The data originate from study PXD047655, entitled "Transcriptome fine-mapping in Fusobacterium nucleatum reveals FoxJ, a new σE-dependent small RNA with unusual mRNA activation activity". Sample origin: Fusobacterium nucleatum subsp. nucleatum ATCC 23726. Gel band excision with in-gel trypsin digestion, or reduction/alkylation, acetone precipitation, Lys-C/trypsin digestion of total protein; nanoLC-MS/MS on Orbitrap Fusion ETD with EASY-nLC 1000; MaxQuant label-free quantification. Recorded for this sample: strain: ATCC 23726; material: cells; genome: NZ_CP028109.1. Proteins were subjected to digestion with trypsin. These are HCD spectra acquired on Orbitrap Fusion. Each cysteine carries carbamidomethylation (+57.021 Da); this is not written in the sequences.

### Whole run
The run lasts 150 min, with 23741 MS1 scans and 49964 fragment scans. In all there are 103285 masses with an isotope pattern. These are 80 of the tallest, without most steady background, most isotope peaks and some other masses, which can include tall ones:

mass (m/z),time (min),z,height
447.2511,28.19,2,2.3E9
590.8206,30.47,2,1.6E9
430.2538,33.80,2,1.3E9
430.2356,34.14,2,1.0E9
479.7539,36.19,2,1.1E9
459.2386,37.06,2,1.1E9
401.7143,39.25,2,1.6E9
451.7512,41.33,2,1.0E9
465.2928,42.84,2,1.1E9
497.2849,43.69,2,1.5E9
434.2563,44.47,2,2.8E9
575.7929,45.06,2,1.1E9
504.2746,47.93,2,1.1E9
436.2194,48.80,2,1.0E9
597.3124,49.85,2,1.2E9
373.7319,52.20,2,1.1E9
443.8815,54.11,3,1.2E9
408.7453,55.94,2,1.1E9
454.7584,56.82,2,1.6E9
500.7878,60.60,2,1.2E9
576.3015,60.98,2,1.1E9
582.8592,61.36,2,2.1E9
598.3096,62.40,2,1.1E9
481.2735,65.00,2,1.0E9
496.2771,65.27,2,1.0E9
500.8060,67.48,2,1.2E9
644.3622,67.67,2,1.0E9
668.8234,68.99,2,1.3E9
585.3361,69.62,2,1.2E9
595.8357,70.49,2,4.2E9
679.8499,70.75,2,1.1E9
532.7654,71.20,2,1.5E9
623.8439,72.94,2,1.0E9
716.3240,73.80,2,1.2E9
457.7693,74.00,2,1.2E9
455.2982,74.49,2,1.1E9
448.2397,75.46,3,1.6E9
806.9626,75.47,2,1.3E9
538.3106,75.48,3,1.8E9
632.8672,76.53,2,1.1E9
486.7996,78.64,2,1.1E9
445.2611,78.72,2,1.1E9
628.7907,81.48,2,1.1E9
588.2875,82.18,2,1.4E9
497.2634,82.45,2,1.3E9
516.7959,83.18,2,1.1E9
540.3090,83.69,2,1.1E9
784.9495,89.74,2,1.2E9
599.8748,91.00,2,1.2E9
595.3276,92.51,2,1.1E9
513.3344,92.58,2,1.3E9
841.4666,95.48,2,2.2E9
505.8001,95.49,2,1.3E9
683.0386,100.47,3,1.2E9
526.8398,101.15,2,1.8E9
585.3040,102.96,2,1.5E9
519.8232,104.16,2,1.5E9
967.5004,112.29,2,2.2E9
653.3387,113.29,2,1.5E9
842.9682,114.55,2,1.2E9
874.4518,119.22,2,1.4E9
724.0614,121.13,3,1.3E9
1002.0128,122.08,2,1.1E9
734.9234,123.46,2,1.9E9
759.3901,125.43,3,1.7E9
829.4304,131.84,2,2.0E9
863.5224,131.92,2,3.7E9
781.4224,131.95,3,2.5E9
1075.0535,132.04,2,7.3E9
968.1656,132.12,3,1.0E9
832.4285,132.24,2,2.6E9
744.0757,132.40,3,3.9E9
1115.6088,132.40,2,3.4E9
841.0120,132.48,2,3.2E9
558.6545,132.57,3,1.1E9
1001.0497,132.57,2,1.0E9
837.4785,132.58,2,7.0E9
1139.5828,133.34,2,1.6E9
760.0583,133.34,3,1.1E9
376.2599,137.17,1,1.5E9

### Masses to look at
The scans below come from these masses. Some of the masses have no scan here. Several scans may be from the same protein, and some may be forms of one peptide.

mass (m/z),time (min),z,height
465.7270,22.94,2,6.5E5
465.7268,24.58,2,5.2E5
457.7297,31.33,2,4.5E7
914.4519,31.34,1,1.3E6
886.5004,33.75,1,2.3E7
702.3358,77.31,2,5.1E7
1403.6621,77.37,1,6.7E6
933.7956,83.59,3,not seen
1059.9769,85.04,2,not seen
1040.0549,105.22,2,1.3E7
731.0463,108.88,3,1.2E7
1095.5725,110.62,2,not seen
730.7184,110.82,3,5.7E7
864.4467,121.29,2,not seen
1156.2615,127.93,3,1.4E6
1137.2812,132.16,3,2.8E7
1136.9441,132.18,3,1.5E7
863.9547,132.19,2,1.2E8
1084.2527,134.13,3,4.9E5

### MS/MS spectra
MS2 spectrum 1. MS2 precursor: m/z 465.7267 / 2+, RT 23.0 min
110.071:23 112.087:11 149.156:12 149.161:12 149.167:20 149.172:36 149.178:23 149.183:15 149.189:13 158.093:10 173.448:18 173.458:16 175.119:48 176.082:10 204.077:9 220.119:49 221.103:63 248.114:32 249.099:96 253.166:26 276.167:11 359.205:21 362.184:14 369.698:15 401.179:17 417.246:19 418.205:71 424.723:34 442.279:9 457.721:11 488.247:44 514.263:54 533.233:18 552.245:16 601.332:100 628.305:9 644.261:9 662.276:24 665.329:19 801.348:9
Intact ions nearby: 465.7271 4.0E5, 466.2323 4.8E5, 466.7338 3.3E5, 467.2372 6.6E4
Possible sequences: {"QHLEM[+15.9949]TR": 0.99}
Peak labels:
immonium H: 110.071
immonium R-NH3: 112.087
y1-NH3: 158.093
y1: 175.119
b2-H2O: 248.114
b2-NH3: 249.099
y2: 276.167
y3-CH4SO: 359.205
b3-NH3: 362.184
y4-CH4SO: 488.247
y4: 552.245
y5-CH4SO: 601.332
y5: 665.329

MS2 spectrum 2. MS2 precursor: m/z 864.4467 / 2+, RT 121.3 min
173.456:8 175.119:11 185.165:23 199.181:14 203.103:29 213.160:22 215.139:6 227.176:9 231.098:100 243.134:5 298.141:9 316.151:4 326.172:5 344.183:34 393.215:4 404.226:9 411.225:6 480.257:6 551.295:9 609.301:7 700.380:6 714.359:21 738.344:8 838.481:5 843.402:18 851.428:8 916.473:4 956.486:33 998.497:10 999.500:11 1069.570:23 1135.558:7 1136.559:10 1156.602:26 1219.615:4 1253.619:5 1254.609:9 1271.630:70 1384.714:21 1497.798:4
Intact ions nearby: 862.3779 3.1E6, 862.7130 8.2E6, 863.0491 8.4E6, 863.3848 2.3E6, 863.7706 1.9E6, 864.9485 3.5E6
Possible sequences: {"TELLN[+0.9840]SILEYFGTAR": 0.99}
Peak labels:
y1: 175.119
internal-LL-CO: 199.181
a2: 203.103
internal-EL-CO: 215.139
internal-LL: 227.176
b2: 231.098
internal-EL: 243.134
internal-LN[+0.9840]S-H2O: 298.141
internal-LN[+0.9840]S: 316.151
b3-H2O: 326.172
b3: 344.183
y4: 404.226
y5: 551.295
y6: 714.359
y7: 843.402
y8: 956.486
y9: 1069.570
y10: 1156.602
y11-H2O: 1253.619
y11-NH3: 1254.609
y11: 1271.630
y12: 1384.714
y13: 1497.798

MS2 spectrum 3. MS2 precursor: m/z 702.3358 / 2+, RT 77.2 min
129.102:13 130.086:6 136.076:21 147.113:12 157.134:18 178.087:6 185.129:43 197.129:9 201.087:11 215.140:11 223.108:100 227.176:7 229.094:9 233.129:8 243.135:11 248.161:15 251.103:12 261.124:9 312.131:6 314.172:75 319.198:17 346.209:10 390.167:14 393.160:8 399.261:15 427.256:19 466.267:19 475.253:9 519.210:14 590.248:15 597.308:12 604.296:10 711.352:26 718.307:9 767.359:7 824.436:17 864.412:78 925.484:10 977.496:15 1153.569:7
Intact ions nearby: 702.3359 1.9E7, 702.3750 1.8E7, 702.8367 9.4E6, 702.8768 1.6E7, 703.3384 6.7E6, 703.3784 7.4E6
Possible sequences: {"SYNNTINMFATK": 0.99}
Peak labels:
y1-H2O: 129.102
y1-NH3: 130.086
immonium Y: 136.076
y1: 147.113
a2: 223.108
y2: 248.161
b2: 251.103
y3: 319.198
internal-NMF: 393.160
y4: 466.267
y5: 597.308
y6: 711.352
y7: 824.436
y8: 925.484
y10: 1153.569
Likely co-fragmented peptide: LAEIIPYEEAQK (2+), giving b2 185.129, b3 314.172, y3 346.209, b4 427.256, y4 475.253, y5 604.296, y6 767.359, y7 864.412, y8 977.496

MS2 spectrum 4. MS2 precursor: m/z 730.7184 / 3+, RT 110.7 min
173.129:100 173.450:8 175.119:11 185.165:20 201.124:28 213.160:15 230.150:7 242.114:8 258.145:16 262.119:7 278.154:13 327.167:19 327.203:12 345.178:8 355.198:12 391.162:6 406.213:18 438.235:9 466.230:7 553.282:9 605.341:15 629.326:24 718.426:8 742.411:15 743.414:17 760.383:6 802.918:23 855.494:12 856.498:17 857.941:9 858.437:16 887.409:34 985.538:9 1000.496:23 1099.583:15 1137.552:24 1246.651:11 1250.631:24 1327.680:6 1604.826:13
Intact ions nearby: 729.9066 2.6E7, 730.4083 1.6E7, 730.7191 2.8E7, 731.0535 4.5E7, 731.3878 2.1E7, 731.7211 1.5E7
Possible sequences: {"SLSGIQPSGILHIGNYFGAMK": 0.99}
Peak labels:
a2: 173.129
b2: 201.124
internal-PSG: 242.114
internal-LSG: 258.145
y2: 278.154
b4-H2O: 327.167
b4: 345.178
internal-PSGI: 355.198
y4: 406.213
y5: 553.282
internal-PSGILH: 605.341
y15++: 802.918
y16-H2O++: 857.941
y16-NH3++: 858.437
y8: 887.409
y9: 1000.496
y10: 1137.552
y11: 1250.631
y15: 1604.826

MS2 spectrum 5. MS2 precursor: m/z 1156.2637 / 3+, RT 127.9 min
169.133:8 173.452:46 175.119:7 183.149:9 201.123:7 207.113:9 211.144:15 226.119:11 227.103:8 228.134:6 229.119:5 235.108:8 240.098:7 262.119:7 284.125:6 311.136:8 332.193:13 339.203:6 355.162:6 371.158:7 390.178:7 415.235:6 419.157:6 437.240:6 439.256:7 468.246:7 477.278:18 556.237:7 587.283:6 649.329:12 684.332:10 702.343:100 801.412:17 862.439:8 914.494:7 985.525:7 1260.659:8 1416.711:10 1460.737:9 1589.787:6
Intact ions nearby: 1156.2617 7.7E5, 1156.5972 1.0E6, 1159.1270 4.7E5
Possible sequences: {"FNQQYGVEFFKLPEPLILDDSAIVPGTDGQK picked at isotope +1": 0.60}
Peak labels:
b2: 262.119
y3: 332.193
internal-PGTD: 371.158
b3: 390.178
internal-LPEP: 437.240
internal-PGTDGQ: 556.237
y6-H2O: 587.283
y7-H2O: 684.332
y7: 702.343
y8: 801.412
y9: 914.494
y10: 985.525

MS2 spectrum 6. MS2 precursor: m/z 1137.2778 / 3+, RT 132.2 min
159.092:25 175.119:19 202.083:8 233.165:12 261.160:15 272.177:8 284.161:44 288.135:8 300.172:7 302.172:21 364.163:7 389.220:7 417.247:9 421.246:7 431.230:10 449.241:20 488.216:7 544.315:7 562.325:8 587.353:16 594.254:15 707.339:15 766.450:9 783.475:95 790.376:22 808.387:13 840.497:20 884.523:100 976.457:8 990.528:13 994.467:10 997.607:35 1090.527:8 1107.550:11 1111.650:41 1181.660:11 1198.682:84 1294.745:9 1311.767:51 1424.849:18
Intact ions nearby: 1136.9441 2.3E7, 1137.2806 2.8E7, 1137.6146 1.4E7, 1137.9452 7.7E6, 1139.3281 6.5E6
Possible sequences: {"STIFLQSNVPEHTELTWLLSNITPVGLLER picked at isotope +2": 0.85}
Peak labels:
immonium W: 159.092
y1: 175.119
internal-SN: 202.083
internal-IF-CO: 233.165
internal-IF: 261.160
internal-WL-CO: 272.177
b3-H2O: 284.161
internal-TW: 288.135
internal-WL: 300.172
b3: 302.172
internal-PEH: 364.163
internal-FLQ: 389.220
y3: 417.247
a4: 421.246
b4-H2O: 431.230
b4: 449.241
b5-H2O: 544.315
b5: 562.325
y5: 587.353
internal-PEHTE: 594.254
internal-PEHTEL: 707.339
y7-NH3: 766.450
y7: 783.475
y8: 884.523
b9: 990.528
y9: 997.607
y10: 1111.650
y11-NH3: 1181.660
y11: 1198.682
y12-NH3: 1294.745
y12: 1311.767
y13: 1424.849

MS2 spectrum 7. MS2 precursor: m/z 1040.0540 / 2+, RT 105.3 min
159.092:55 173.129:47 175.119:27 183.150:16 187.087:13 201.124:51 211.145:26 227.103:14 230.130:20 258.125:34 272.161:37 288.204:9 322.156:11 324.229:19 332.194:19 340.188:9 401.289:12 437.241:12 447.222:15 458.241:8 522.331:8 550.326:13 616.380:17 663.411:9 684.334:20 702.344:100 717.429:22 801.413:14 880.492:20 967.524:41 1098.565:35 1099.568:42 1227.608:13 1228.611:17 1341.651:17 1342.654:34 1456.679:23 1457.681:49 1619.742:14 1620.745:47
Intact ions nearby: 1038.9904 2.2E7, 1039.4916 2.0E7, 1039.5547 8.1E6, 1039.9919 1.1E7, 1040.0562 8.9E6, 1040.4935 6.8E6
Possible sequences: {"LPEPLILDDSAIVPGTDGQK picked at isotope +1": 0.90}
Peak labels:
a2: 183.150
b2: 211.145
internal-SAI: 272.161
internal-PLI: 324.229
y3: 332.194
b3: 340.188
b4: 437.241
y4: 447.222
a5: 522.331
b5: 550.326
b6: 663.411
y7-H2O: 684.334
y7: 702.344
y8: 801.413
y10-H2O: 967.524

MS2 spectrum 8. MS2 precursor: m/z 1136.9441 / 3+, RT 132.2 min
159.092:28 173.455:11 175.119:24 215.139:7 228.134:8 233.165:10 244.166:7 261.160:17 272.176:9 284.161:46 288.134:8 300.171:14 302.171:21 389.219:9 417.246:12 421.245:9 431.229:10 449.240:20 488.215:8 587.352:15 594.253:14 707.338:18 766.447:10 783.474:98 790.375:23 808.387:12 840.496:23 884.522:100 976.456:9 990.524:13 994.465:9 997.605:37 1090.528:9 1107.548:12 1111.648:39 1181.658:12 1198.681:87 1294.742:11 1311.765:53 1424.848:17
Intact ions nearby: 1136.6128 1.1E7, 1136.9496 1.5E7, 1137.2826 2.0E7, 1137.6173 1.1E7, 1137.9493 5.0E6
Possible sequences: {"STIFLQSNVPEHTELTWLLSNITPVGLLER picked at isotope +1": 0.90}
Peak labels:
immonium W: 159.092
y1: 175.119
internal-TI: 215.139
internal-NI: 228.134
internal-IF-CO: 233.165
internal-IF: 261.160
internal-WL-CO: 272.176
b3-H2O: 284.161
internal-TW: 288.134
internal-WL: 300.171
b3: 302.171
internal-FLQ: 389.219
y3: 417.246
a4: 421.245
b4-H2O: 431.229
b4: 449.240
y5: 587.352
internal-PEHTE: 594.253
internal-PEHTEL: 707.338
y7-NH3: 766.447
y7: 783.474
y8: 884.522
b9: 990.524
y9: 997.605
y10: 1111.648
y11-NH3: 1181.658
y11: 1198.681
y12-NH3: 1294.742
y12: 1311.765
y13: 1424.848

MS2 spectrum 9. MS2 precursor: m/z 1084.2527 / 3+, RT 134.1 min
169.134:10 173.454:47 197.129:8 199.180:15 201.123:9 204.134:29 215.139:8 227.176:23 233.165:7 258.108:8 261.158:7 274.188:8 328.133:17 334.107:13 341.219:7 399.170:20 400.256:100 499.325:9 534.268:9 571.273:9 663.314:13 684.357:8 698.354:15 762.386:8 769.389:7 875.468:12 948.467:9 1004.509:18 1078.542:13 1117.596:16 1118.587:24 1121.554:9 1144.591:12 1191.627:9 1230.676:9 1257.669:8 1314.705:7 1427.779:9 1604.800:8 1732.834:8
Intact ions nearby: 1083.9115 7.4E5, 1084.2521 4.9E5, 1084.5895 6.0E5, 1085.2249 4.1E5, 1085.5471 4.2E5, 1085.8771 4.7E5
Possible sequences: {"GIPSN[+0.9840]TGLLTYPVLM[+15.9949]AADILIYDSDVVPVGK picked at isotope +2": 0.80, "GIPSNTGLLTYPVLM[+15.9949]AADILIYDSDVVPVGK picked at isotope +3": 0.10}
Deamidation and a 13C precursor both add about 1 Da.
Peak labels (best match):
y2: 204.134
internal-AAD: 258.108
y4: 400.256
y5: 499.325
b6: 571.273
y10: 1078.542
y11: 1191.627
b13: 1314.705
b14: 1427.779

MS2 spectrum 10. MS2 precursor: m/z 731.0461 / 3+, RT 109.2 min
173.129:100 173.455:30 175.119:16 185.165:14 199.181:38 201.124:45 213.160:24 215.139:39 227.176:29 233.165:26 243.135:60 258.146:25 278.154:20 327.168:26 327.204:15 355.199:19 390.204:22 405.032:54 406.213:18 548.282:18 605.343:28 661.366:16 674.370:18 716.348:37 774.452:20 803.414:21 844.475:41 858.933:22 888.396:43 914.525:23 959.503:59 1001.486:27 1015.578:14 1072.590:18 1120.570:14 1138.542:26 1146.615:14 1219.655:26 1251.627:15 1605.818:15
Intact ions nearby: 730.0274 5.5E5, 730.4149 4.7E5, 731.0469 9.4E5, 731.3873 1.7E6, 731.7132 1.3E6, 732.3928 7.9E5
Relative to scan 4, this peptide measures about 0.98 Da heavier. Shared peaks include that scan's b2, y2 and y4. Shifted by that mass: that scan's y8 to 888.396, y9 to 1001.486, y10 to 1138.542, y11 to 1251.627, y15 to 1605.818.
Possible sequences: {"SLSGIQPSGILHIGN[+0.9840]YFGAMK": 0.90}
Peak labels:
a2: 173.129
b2: 201.124
internal-LSG: 258.146
y2: 278.154
b4-H2O: 327.168
internal-PSGI: 355.199
y4: 406.213
internal-PSGILH: 605.343
y6: 716.348
y15++: 803.414
y16-NH3++: 858.933
y8: 888.396
y9: 1001.486
y10: 1138.542
y11: 1251.627
y15: 1605.818

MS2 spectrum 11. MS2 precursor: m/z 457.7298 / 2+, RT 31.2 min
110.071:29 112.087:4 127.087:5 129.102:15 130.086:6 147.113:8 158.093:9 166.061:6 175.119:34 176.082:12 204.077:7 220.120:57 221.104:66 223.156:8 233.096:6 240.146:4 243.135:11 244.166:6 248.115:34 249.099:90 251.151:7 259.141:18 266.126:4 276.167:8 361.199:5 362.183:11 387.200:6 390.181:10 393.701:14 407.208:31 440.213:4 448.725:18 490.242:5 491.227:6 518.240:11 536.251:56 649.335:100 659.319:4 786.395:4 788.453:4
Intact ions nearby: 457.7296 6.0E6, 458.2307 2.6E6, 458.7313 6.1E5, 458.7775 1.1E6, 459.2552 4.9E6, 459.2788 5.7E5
Compared with scan 1, this peptide measures about 15.99 Da lighter. The peaks in common include that scan's y1 and y2. Moved by the same mass: scan 1's y4 to 536.251, y5 to 649.335.
Possible sequences: {"QHLEMTR": 0.99}
Peak labels:
immonium H: 110.071
immonium R-NH3: 112.087
y1-NH3: 158.093
y1: 175.119
internal-HL-CO: 223.156
internal-MT: 233.096
internal-LE: 243.135
b2-H2O: 248.115
b2-NH3: 249.099
internal-HL: 251.151
y2-NH3: 259.141
b2: 266.126
y2: 276.167
b3-H2O: 361.199
b3-NH3: 362.183
y3-NH3: 390.181
y6++: 393.701
y3: 407.208
prec-H2O++: 448.725
b4-H2O: 490.242
b4-NH3: 491.227
y4-H2O: 518.240
y4: 536.251
y5: 649.335
y6: 786.395

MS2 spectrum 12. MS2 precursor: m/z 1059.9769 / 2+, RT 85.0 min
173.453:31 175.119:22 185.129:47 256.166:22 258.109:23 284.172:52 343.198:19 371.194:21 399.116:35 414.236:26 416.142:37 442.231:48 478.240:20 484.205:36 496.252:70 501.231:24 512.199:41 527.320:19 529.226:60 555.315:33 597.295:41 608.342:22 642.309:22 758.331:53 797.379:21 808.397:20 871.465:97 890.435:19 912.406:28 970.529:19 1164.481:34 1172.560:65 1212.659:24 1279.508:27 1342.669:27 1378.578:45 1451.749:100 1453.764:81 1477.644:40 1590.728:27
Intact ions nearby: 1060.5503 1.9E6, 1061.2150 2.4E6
Possible sequences: no peptide assigned

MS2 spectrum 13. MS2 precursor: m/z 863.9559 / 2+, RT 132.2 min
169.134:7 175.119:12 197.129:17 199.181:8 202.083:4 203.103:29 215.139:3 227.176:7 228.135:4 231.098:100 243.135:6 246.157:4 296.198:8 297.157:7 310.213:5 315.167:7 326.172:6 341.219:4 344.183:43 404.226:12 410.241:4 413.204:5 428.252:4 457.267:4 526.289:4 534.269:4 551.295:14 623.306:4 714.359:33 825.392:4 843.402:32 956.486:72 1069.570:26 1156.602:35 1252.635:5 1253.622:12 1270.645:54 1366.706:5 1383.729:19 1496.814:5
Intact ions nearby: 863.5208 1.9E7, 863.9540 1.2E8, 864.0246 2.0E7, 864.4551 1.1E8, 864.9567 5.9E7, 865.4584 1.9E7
Against scan 2, this peptide measures about 0.98 Da lighter. Shared peaks include that scan's y1, y4, y5, y6, y7, y8, y9 and y10. Moved by the same mass: that scan's y11 to 1270.645, y12 to 1383.729, y13 to 1496.814.
Possible sequences: {"TELLNSILEYFGTAR": 0.99}
Peak labels:
y1: 175.119
internal-LL-CO: 199.181
internal-NS: 202.083
a2: 203.103
internal-EL-CO: 215.139
internal-LL: 227.176
internal-LN: 228.135
b2: 231.098
internal-EL: 243.135
y2: 246.157
internal-LNS-H2O: 297.157
internal-LNS: 315.167
b3-H2O: 326.172
internal-LLN: 341.219
b3: 344.183
y4: 404.226
internal-LLNS: 428.252
b4: 457.267
y9-H2O++: 526.289
y5-NH3: 534.269
y5: 551.295
y6: 714.359
y7-H2O: 825.392
y7: 843.402
y8: 956.486
y9: 1069.570
y10: 1156.602
y11-H2O: 1252.635
y11-NH3: 1253.622
y11: 1270.645
y12-NH3: 1366.706
y12: 1383.729
y13: 1496.814

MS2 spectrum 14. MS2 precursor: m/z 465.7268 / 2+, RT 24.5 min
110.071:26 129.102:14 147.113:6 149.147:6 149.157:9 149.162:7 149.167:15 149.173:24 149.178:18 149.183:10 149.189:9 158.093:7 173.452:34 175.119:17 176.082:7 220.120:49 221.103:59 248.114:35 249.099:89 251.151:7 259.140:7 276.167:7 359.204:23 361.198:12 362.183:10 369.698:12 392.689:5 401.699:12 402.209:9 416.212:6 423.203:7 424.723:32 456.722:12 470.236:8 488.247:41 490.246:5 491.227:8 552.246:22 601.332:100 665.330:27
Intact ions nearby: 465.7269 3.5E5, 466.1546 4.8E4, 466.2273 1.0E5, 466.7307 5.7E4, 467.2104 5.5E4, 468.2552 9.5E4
The same precursor as scan 1, but 2 min later. The peaks in common include that scan's y1, y2, y4 and y5.
Possible sequences: {"QHLEM[+15.9949]TR": 0.99}
Peak labels:
immonium H: 110.071
y1-NH3: 158.093
y1: 175.119
b2-H2O: 248.114
b2-NH3: 249.099
y2-NH3: 259.140
y2: 276.167
y3-CH4SO: 359.204
b3-H2O: 361.198
b3-NH3: 362.183
y6-CH4SO++: 369.698
y6-H2O++: 392.689
y6++: 401.699
y3: 423.203
prec-H2O++: 456.722
y4-CH4SO: 488.247
b4-H2O: 490.246
b4-NH3: 491.227
y4: 552.246
y5-CH4SO: 601.332
y5: 665.330

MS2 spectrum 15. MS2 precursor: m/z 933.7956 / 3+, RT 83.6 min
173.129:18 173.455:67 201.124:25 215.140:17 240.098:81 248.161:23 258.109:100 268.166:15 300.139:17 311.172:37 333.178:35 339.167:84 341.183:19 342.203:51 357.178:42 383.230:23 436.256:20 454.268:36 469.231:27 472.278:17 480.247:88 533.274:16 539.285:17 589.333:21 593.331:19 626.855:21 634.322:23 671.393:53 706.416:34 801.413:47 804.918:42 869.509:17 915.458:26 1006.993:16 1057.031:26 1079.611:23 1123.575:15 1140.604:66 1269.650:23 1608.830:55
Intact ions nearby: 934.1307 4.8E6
Possible sequences: {"EQVMSIVTDSTPLEEPKNPDNNITK": 0.90}
Peak labels:
internal-SI-CO: 173.129
internal-SI: 201.124
internal-IT: 215.140
b2-H2O: 240.098
y2: 248.161
b2: 258.109
b3-H2O: 339.167
b3: 357.178
internal-PLEE: 469.231
y5: 589.333
y7: 801.413
y14++: 804.918
y8: 915.458
y18++: 1006.993
y10-NH3: 1123.575
y10: 1140.604
y11: 1269.650
y14: 1608.830

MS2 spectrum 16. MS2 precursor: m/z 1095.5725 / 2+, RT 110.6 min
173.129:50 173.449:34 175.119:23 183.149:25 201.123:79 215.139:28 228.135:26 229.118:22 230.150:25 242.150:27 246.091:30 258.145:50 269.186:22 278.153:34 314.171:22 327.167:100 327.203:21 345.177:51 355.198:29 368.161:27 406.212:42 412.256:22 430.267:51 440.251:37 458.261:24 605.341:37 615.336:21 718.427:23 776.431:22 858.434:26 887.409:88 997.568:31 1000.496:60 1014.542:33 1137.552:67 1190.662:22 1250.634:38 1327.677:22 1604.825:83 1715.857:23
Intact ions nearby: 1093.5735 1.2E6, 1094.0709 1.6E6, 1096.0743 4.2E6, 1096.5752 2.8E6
Same neutral mass as scan 4, in a different charge state and at about the same time. Recurring here: that scan's b4, y2, y4, y8, y9, y10, y11 and y15.
Possible sequences: {"SLSGIQPSGILHIGNYFGAMK": 0.98}
Peak labels:
a2: 173.129
b2: 201.123
internal-IQ: 242.150
internal-LSG: 258.145
y2: 278.153
b4-H2O: 327.167
b4: 345.177
internal-PSGI: 355.198
internal-YFG: 368.161
y4: 406.212
a5: 430.267
b5-H2O: 440.251
b5: 458.261
internal-PSGILH: 605.341
y16-NH3++: 858.434
y8: 887.409
y9: 1000.496
y10: 1137.552
b12: 1190.662
y11: 1250.634
y15: 1604.825
y16-NH3: 1715.857

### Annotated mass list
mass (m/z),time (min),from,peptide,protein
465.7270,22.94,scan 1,QHLEM[+15.9949]TR,trpS
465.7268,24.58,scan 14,QHLEM[+15.9949]TR,trpS
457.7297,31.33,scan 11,QHLEMTR,trpS
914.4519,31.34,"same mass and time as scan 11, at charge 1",QHLEMTR,trpS
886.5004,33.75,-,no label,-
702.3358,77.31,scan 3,SYNNTINMFATK,trpS
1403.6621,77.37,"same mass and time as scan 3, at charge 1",SYNNTINMFATK,trpS
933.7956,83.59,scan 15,EQVMSIVTDSTPLEEPKNPDNNITK,a variant or close relative of trpS
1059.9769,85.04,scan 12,no label,-
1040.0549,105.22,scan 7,LPEPLILDDSAIVPGTDGQK picked at isotope +1,trpS
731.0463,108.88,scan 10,SLSGIQPSGILHIGN[+0.9840]YFGAMK,trpS
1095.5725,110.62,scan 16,SLSGIQPSGILHIGNYFGAMK,trpS
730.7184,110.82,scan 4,SLSGIQPSGILHIGNYFGAMK,trpS
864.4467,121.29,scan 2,TELLN[+0.9840]SILEYFGTAR,trpS
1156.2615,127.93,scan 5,FNQQYGVEFFKLPEPLILDDSAIVPGTDGQK picked at isotope +1 (uncertain),"trpS, if the peptide is right"
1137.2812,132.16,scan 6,STIFLQSNVPEHTELTWLLSNITPVGLLER picked at isotope +2,trpS
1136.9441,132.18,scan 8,STIFLQSNVPEHTELTWLLSNITPVGLLER picked at isotope +1,trpS
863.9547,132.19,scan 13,TELLNSILEYFGTAR,trpS
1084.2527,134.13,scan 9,GIPSN[+0.9840]TGLLTYPVLM[+15.9949]AADILIYDSDVVPVGK picked at isotope +2 (uncertain),trpS

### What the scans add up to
- Scans 1, 2, 3, 4, 6, 7, 8, 9, 10, 11, 13, 14, 15 and 16: 8 peptides of Tryptophan--tRNA ligase (trpS, Q8RGA3) or of its close relatives. Scan 5 may belong here too.